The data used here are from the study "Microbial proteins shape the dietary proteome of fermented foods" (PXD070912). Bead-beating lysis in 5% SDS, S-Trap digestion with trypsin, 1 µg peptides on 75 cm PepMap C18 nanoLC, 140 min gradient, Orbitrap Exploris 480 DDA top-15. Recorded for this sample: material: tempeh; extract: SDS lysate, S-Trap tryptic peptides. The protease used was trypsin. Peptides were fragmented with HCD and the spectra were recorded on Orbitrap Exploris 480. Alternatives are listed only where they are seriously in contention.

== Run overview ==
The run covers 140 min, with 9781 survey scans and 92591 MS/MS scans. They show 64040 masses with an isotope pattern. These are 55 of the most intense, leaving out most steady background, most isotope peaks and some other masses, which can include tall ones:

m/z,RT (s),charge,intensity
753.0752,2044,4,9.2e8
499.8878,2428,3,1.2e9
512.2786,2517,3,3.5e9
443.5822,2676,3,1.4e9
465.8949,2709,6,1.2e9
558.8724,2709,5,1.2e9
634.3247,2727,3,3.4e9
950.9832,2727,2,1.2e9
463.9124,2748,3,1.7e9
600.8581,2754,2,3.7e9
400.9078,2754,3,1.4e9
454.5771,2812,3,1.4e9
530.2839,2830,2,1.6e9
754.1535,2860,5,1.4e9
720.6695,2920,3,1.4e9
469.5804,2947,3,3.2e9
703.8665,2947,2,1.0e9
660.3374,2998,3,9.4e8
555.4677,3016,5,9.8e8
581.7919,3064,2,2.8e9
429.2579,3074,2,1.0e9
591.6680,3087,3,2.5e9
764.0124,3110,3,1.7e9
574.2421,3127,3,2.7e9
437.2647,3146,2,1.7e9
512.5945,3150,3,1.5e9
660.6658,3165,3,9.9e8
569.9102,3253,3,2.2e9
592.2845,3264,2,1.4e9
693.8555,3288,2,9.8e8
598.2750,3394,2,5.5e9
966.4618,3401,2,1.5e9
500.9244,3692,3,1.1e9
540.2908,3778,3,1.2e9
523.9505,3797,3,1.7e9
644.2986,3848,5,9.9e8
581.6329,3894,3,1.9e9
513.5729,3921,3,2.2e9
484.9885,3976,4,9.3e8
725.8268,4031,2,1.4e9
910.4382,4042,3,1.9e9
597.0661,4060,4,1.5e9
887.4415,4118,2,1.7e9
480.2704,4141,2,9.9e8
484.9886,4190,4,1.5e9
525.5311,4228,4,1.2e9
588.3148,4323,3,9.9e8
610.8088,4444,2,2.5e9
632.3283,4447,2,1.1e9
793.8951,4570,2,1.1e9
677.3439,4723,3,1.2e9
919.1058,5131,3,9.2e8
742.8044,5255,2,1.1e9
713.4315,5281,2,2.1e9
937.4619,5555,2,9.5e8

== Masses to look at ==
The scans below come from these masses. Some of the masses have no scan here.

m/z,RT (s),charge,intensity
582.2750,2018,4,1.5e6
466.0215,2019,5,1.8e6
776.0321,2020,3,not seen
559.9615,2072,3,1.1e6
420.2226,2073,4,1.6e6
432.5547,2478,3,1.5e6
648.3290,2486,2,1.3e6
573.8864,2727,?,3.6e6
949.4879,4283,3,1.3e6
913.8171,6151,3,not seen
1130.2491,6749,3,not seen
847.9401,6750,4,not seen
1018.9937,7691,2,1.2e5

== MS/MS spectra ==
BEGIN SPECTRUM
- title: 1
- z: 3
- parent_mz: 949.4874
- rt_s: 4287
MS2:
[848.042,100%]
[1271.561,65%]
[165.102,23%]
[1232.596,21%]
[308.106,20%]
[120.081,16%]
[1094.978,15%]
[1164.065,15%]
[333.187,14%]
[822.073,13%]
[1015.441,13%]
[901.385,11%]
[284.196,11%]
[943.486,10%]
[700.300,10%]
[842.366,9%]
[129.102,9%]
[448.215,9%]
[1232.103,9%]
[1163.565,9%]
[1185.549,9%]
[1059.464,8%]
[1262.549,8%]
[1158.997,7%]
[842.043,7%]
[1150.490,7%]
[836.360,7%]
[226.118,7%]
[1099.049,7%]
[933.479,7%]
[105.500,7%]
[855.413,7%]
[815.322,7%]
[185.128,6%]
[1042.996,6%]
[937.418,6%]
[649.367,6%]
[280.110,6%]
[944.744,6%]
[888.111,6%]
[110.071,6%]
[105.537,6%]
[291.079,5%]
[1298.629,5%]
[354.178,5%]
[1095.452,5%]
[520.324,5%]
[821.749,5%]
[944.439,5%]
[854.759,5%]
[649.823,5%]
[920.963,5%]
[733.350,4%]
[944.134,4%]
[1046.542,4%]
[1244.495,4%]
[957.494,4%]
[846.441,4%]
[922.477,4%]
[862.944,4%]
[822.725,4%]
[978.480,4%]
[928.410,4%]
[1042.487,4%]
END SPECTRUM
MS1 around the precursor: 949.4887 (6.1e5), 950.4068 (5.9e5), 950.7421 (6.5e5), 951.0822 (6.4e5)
Peaks accounted for: y8 733.350, y9 +L 846.441, y10 +S 933.479, y11 +L 1046.542, y18++ 862.944, y21++ +EDD 1042.487, y22++ +L 1099.049, y23++ +E 1163.565, y24++ +H 1232.103, y25+++ +V 854.759, b2 +AL 185.128, b3 +V 284.196, b5 +VH 520.324, b6 +E 649.367, b26-H2O++ 1298.629, precursor-NH3+++ 943.486, H immonium 110.071, y21++ 13C 1042.996, y23++ 13C 1164.065, y24++ 13C 1232.596
Ranking: {"ALVVHELEDDLGKGGHELSLTTGNAGGR via the M+1 peak": "fairly high, 90%"}

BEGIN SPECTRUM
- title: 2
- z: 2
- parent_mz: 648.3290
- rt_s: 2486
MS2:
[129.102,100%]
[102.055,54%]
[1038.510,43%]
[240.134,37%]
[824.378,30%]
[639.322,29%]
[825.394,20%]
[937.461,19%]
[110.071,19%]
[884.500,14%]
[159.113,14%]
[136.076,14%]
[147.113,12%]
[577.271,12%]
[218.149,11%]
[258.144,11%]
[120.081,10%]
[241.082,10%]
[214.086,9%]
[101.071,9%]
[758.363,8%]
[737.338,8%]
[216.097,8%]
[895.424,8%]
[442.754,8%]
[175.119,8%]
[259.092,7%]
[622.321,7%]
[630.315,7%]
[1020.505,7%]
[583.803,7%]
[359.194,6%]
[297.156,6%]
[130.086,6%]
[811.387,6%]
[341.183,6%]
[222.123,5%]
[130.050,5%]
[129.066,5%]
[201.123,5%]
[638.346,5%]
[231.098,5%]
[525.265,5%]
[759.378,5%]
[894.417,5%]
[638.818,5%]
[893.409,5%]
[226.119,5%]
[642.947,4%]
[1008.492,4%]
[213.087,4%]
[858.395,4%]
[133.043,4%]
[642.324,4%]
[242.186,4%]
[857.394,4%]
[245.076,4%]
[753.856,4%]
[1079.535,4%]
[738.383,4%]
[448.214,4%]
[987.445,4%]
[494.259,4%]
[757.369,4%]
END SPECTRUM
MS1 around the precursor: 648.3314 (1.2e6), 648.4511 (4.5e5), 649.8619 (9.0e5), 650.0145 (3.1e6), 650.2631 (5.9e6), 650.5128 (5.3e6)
Peaks accounted for: y1 +K 147.113, y2 +A 218.149, y4 +FE 494.259, y5 +Q 622.321, y6 +D 737.338, y7 +S 824.378, y8 +L 937.461, y9 +T 1038.510, y10++ +K 583.803, b2 +EK 258.144, b3 +T 359.194, y1-H2O 129.102, y1-NH3 130.086, y2-NH3 201.123, y9-H2O 1020.505, b2-H2O 240.134, b3-H2O 341.183, a1 102.055, precursor-H2O++ 639.322, Q immonium 101.071, F immonium 120.081
Ranking: {"EKTLSDQFEAK": "high, 99%"}

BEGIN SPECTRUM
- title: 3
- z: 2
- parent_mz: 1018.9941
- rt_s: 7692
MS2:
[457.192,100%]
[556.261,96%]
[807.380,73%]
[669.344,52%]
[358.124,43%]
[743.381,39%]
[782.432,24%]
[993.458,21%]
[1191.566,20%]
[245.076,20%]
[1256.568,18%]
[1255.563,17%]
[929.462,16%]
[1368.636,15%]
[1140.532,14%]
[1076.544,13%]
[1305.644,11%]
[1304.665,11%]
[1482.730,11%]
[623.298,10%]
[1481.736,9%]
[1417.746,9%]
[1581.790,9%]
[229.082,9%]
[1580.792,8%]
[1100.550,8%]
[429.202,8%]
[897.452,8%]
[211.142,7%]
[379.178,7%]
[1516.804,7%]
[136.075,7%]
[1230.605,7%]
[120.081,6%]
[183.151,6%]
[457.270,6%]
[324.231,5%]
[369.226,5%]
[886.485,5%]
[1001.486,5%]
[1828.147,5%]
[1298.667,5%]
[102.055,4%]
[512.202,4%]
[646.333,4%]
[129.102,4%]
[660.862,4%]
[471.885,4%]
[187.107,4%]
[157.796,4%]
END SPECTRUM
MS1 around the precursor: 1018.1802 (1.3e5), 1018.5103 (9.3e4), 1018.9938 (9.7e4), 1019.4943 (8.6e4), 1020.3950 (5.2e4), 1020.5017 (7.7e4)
Peaks accounted for: y3 +GM[Oxidation]R 379.178, y5 +PF 623.298, y7 +PS 807.380, y8 +W 993.458, y9 +F 1140.532, y10 +D 1255.563, y11 +L 1368.636, y12 +L 1481.736, y13 +V 1580.792, b2 +[Acetyl]-AD 229.082, b3 +E 358.124, b4 +V 457.192, b5 +V 556.261, b6 +L 669.344, b7 +L 782.432, b8 +D 897.452, b10 +FW 1230.605, y6-CH4SO 646.333, y7-CH4SO 743.381, y8-CH4SO 929.462, internal DE 245.076, E immonium 102.055, F immonium 120.081, y10 13C 1256.568, y12 13C 1482.730, y13 13C 1581.790
Ranking: {"[Acetyl]-ADEVVLLDFWPSPFGM[Oxidation]R": "high, 99%"}

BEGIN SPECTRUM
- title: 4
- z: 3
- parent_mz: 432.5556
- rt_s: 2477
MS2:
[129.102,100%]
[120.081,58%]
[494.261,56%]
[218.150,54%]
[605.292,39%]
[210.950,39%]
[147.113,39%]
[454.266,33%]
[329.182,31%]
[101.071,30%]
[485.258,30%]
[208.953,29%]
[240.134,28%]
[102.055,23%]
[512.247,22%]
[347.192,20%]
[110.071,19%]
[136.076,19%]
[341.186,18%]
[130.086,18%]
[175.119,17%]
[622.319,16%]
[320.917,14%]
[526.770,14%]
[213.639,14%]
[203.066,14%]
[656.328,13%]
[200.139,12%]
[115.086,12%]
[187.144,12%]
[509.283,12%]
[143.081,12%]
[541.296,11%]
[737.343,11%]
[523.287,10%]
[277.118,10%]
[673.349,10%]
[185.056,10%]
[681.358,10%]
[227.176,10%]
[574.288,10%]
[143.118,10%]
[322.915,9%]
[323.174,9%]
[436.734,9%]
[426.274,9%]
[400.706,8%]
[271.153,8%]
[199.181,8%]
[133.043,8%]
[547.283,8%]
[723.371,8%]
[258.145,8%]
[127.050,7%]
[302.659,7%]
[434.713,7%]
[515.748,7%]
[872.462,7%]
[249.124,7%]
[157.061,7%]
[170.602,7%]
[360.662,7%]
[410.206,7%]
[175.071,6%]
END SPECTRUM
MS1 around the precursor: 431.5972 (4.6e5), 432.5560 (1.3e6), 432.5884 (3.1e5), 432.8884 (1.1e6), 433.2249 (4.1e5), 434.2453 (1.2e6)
The same neutral mass as scan 2, at another charge and at about the same time. Recurring here: scan 2's b2, y1, y2, y4, y5 and y6.
Peaks accounted for: y1 +K 147.113, y2 +A 218.150, y3 +E 347.192, y4 +F 494.261, y5 +Q 622.319, y6 +D 737.343, b2 +EK 258.145, y1-H2O 129.102, y1-NH3 130.086, y2-H2O 200.139, y3-H2O 329.182, y5-NH3 605.292, y5-H2O++ 302.659, y6-NH3++ 360.662, b2-H2O 240.134, b3-H2O 341.186, b4-H2O 454.266, b5-H2O 541.296, b5-H2O++ 271.153, b6-H2O 656.328, a1 102.055, internal SD-CO 175.071, internal SD-H2O 185.056, internal SD 203.066, internal FE-CO 249.124, internal FE 277.118, Q immonium 101.071, F immonium 120.081
Ranking: {"EKTLSDQFEAK": "high, 99%"}

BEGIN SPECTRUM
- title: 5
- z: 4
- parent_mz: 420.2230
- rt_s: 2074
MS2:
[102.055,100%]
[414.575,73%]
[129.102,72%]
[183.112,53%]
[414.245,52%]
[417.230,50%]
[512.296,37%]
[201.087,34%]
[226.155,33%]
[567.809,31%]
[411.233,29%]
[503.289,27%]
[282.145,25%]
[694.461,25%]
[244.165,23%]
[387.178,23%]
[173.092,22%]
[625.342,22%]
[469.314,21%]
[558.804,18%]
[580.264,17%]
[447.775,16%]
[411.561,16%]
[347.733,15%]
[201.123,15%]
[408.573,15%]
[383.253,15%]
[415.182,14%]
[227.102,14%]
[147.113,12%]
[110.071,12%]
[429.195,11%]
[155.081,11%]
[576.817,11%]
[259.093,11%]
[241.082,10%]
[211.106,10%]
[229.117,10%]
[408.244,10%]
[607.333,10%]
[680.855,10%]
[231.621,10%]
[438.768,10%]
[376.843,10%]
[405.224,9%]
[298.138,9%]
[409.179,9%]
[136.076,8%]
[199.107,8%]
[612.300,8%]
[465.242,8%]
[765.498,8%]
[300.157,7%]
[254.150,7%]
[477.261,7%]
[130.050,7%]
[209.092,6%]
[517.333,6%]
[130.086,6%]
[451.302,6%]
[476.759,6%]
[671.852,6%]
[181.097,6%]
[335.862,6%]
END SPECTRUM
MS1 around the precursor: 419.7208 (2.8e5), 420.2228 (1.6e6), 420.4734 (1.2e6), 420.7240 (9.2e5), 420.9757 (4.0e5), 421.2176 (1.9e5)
Peaks accounted for: y1 +K 147.113, y2 +P 244.165, y4 +PK 469.314, y6 +PK 694.461, y6++ 347.733, y7 +A 765.498, y7++ 383.253, y8++ +E 447.775, y9++ +E 512.296, y10++ +E 576.817, y11++ +P 625.342, y11+++ 417.230, b2 +EV 229.117, b3 +A 300.157, b4 +E 429.195, y1-H2O 129.102, y1-NH3 130.086, y2-H2O 226.155, y4-H2O 451.302, y8-H2O++ 438.768, y9-H2O++ 503.289, y10-H2O++ 567.809, y12-H2O++ 680.855, b2-H2O 211.106, b3-H2O 282.145, a1 102.055, a2 201.123, internal AE-CO 173.092, internal EP-CO 199.107, internal AE 201.087, internal EP-H2O 209.092, internal EP 227.102, internal EE-H2O 241.082, internal EE 259.093, internal AEP 298.138
Ranking: {"EVAEPEEEAPKPKPK": "high, 99%"}

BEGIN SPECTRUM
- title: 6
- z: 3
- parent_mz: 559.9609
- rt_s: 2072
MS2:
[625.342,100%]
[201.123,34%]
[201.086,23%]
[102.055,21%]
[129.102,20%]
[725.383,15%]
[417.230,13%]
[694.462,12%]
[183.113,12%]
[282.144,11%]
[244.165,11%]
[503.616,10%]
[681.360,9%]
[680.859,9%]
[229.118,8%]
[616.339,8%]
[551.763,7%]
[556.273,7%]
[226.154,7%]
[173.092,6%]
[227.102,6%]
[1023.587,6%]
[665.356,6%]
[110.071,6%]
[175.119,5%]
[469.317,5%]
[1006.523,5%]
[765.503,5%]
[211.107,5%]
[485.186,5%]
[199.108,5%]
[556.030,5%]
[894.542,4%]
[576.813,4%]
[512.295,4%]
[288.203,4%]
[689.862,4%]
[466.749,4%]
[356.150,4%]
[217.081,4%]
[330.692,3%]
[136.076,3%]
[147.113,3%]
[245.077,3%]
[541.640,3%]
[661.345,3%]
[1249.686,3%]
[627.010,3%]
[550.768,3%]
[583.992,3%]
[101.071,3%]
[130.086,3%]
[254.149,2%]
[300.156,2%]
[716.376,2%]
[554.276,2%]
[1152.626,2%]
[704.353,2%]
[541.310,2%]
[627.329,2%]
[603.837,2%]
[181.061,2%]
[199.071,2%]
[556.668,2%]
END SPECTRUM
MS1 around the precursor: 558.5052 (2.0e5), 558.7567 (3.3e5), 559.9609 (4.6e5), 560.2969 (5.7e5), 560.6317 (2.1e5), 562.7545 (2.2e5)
Same neutral mass as scan 5, in a different charge state and at about the same time. Recurring here: scan 5's y1, y2, y4, y6, y7, y9++, y10++ and y11++.
Peaks accounted for: y1 +K 147.113, y2 +P 244.165, y4 +PK 469.317, y6 +PK 694.462, y7 +A 765.503, y8 +E 894.542, y9 +E 1023.587, y9++ 512.295, y10 +E 1152.626, y10++ 576.813, y11 +P 1249.686, y11++ 625.342, y12++ +E 689.862, y13++ +A 725.383, b2 +EV 229.118, b3 +A 300.156, y1-H2O 129.102, y1-NH3 130.086, y2-H2O 226.154, y11-H2O++ 616.339, y12-H2O++ 680.859, y12-NH3++ 681.360, y13-H2O++ 716.376, b2-H2O 211.107, b3-H2O 282.144, a1 102.055, a2 201.123, internal AE-CO 173.092, internal EP-CO 199.108, internal AE 201.086, internal EP 227.102, internal EPEE 485.186
Ranking: {"EVAEPEEEAPKPKPK": "high, 99%"}

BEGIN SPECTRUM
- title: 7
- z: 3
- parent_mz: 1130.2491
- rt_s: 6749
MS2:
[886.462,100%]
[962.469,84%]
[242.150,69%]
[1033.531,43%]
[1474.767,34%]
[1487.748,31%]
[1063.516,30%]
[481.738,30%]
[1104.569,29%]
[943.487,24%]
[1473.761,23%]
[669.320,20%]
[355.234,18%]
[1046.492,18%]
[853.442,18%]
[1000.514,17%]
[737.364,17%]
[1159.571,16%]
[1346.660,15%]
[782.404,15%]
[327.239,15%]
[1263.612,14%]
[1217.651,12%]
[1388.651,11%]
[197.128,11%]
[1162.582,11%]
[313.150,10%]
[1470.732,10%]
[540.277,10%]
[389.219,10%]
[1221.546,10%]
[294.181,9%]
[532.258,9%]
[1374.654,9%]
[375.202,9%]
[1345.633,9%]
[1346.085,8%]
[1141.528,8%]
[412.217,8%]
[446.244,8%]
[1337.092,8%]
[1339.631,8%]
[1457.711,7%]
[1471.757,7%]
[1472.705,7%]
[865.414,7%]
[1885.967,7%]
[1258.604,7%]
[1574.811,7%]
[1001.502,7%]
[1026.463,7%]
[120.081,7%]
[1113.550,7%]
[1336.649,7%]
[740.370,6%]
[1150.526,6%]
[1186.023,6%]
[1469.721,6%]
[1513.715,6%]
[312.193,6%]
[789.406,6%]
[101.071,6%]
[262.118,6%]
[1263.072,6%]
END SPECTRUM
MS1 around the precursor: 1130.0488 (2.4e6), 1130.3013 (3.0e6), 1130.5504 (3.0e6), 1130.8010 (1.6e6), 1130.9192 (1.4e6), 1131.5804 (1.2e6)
Peaks accounted for: y8 789.406, b2 +NF 262.118, b3 +L 375.202, b4 +A 446.244, b10 1046.492, b11 +I 1159.571, b13 +SQ 1374.654, b14 +I 1487.748, y14-NH3 1473.761, b14-H2O 1469.721, b14-NH3 1470.732, a13 1346.660, Q immonium 101.071, F immonium 120.081, y14-NH3 13C 1474.767
Ranking: {"NFLAGSQDNVISQIPSQVQELAFLGSAQAVEK": "fairly high, 90%"}
Looks chimeric with: GALIFGDAPNNMQQFHNQDIFHDLAFTPLTVTPQGEYNVR (4+), giving b3 242.150, b4 355.234, y7 865.414, y8 962.469, y9 1063.516, y10 1162.582, y14 1574.811

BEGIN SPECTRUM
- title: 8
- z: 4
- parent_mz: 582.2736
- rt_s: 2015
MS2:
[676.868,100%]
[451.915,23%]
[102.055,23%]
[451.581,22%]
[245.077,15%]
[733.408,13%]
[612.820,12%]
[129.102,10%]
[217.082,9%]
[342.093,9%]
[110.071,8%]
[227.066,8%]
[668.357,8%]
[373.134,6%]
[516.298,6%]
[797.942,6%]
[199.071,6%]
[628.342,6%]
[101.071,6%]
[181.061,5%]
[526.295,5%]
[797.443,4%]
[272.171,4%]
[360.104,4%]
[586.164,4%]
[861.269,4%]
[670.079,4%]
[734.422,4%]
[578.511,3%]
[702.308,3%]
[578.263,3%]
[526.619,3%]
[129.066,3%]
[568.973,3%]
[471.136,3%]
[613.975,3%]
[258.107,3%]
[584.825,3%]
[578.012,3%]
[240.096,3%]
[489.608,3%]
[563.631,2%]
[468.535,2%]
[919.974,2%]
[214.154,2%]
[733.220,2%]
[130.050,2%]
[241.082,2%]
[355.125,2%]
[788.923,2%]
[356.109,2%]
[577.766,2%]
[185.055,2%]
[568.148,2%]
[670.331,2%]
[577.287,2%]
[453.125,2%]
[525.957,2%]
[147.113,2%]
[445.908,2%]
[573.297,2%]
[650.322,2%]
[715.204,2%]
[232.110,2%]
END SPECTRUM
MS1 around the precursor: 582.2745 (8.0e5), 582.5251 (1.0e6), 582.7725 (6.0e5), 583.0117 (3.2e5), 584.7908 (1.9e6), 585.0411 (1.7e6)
Peaks accounted for: y1 +K 147.113, y9++ 516.298, y10++ +H 584.825, y11++ +S 628.342, y12++ +P 676.868, y12+++ 451.581, y13++ +I 733.408, y14++ +Q 797.443, b2 +ED 245.077, b3 +D 360.104, b6 +EDE 733.220, b7 +Q 861.269, y1-H2O 129.102, y12-NH3++ 668.357, y14-NH3++ 788.923, b2-H2O 227.066, b3-H2O 342.093, b4-H2O 471.136, b5-H2O 586.164, b6-H2O 715.204, a1 102.055, a2 217.082, internal EQ-H2O 240.096, internal EQ 258.107, internal DEQ-H2O 355.125, internal DEQ 373.134, Q immonium 101.071, H immonium 110.071, y12+++ 13C 451.915, y14++ 13C 797.942
Ranking: {"EDDEDEQIPSHPPRRPSHGK": "fairly high, 90%"}

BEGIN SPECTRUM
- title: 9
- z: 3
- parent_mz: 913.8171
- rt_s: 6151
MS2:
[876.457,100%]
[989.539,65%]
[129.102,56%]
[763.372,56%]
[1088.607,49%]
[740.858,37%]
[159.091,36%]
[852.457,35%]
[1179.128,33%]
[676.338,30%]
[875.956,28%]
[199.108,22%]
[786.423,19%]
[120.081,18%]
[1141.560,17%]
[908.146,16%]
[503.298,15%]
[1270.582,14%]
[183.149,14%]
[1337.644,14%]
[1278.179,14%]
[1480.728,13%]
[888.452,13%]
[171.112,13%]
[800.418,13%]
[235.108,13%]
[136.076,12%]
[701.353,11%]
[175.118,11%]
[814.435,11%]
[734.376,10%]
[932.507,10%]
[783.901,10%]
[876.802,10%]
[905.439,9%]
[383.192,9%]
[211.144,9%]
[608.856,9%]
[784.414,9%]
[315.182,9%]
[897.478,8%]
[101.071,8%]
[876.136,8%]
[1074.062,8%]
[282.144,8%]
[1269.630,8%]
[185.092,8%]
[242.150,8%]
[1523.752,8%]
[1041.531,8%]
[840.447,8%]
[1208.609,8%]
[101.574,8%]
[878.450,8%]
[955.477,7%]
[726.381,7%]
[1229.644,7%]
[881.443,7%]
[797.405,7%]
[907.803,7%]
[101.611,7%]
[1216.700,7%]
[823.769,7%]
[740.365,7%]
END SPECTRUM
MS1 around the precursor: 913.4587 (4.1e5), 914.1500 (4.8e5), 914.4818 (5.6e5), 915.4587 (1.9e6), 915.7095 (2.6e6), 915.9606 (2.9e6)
Peaks accounted for: y1 +R 175.118, y5 676.338, y6 +S 763.372, y7 +L 876.457, y8 +I 989.539, y9 +V 1088.607, y10 +K 1216.700, y10++ 608.856, y17++ 1074.062, y19++ +PI 1179.128, y20++ +T 1229.644, y21++ +P 1278.179, y21+++ 852.457, y22+++ +A 876.136, b2 +[Acetyl]-AA 185.092, b3 +P 282.144, b4 +T 383.192, b11 1208.609, b12 +E 1337.644, b13 +W 1523.752, b15++ +KV 875.956, b16++ +I 932.507, precursor-H2O+++ 907.803, precursor-NH3+++ 908.146, internal PT-CO 171.112, internal PI-CO 183.149, internal PT 199.108, internal PI 211.144, internal IQ 242.150, internal WK 315.182, Q immonium 101.071, F immonium 120.081, W immonium 159.091
Ranking: {"[Acetyl]-AAPTPIQKTEEEWKVILSPEQFR": "high, 99%"}

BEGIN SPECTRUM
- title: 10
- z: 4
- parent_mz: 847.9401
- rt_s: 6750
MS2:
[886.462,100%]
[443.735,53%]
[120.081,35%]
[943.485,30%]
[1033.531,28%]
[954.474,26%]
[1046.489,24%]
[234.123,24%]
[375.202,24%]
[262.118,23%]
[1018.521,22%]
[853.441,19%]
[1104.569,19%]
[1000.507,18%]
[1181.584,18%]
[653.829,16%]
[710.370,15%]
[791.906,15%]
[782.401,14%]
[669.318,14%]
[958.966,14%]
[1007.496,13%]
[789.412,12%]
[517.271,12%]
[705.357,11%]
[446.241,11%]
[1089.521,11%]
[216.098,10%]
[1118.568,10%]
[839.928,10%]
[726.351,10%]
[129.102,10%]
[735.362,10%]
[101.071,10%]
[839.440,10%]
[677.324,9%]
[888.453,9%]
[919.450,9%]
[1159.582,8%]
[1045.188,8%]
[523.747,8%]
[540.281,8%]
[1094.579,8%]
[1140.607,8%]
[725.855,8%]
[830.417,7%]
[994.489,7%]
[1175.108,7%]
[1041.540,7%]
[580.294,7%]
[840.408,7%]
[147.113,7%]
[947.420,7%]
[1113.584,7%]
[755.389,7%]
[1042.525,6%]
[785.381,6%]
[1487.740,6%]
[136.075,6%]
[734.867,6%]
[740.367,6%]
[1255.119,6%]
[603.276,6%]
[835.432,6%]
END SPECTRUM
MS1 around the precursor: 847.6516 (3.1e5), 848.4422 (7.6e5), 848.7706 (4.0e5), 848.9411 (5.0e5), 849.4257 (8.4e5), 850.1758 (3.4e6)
The same neutral mass as scan 7, at another charge and at about the same time. Recurring here: scan 7's b2, b3, b4, b10, b11, b14 and y8.
Peaks accounted for: y1 +K 147.113, y8 789.412, b2 +NF 262.118, b3 +L 375.202, b4 +A 446.241, b9 947.420, b10 +V 1046.489, b11 +I 1159.582, b14 +SQI 1487.740, y1-H2O 129.102, a2 234.123, Q immonium 101.071, F immonium 120.081
Ranking: {"NFLAGSQDNVISQIPSQVQELAFLGSAQAVEK": "fairly high, 90%"}
Looks chimeric with: ATEGGREVLGAVGETVVEIGENMVK (3+), giving y6 677.324, y8 919.450, y9 1018.521, b12 1140.607

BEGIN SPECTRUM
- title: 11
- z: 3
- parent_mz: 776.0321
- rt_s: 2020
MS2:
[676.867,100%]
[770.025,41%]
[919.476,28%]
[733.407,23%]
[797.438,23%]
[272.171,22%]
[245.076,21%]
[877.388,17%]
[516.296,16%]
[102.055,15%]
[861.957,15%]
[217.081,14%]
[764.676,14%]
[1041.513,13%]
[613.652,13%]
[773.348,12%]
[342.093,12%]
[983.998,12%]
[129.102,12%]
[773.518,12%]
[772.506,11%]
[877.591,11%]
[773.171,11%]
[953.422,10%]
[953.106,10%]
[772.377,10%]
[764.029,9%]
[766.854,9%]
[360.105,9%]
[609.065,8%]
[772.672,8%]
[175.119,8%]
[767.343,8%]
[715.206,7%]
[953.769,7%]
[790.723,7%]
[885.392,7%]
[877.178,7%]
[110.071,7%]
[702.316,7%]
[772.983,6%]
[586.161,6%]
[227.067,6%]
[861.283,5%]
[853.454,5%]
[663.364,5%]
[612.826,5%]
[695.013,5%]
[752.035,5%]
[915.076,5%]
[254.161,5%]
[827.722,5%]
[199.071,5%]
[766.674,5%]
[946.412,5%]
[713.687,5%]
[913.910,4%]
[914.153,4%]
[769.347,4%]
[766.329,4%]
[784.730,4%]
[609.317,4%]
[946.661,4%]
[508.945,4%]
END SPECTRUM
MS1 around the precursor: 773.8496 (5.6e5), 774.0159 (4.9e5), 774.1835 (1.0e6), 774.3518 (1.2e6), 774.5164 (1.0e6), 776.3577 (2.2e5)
Same neutral mass as scan 8, in a different charge state and at about the same time. Recurring here: scan 8's b2, b3, b7, y9++, y12++, y13++ and y14++.
Peaks accounted for: y9++ 516.296, y12++ +PSH 676.867, y13++ +I 733.407, y14++ +Q 797.438, y15++ +E 861.957, y16++ +D 919.476, y17++ +E 983.998, y18++ +D 1041.513, b2 +ED 245.076, b3 +D 360.105, b7 861.283, y1-H2O 129.102, y6-H2O 663.364, y15-NH3++ 853.454, b2-H2O 227.067, b3-H2O 342.093, b5-H2O 586.161, b6-H2O 715.206, a1 102.055, a2 217.081, precursor-H2O+++ 770.025, internal PR 254.161, H immonium 110.071
Ranking: {"EDDEDEQIPSHPPRRPSHGK": "fairly high, 90%"}

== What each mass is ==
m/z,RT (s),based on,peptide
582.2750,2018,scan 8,EDDEDEQIPSHPPRRPSHGK
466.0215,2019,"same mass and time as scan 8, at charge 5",EDDEDEQIPSHPPRRPSHGK
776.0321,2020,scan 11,EDDEDEQIPSHPPRRPSHGK
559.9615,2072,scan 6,EVAEPEEEAPKPKPK
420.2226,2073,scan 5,EVAEPEEEAPKPKPK
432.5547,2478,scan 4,EKTLSDQFEAK
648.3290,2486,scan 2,EKTLSDQFEAK
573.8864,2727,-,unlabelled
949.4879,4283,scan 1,ALVVHELEDDLGKGGHELSLTTGNAGGR via the M+1 peak
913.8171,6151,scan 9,[Acetyl]-AAPTPIQKTEEEWKVILSPEQFR
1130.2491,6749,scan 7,NFLAGSQDNVISQIPSQVQELAFLGSAQAVEK
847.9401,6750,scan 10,NFLAGSQDNVISQIPSQVQELAFLGSAQAVEK
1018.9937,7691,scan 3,[Acetyl]-ADEVVLLDFWPSPFGM[Oxidation]R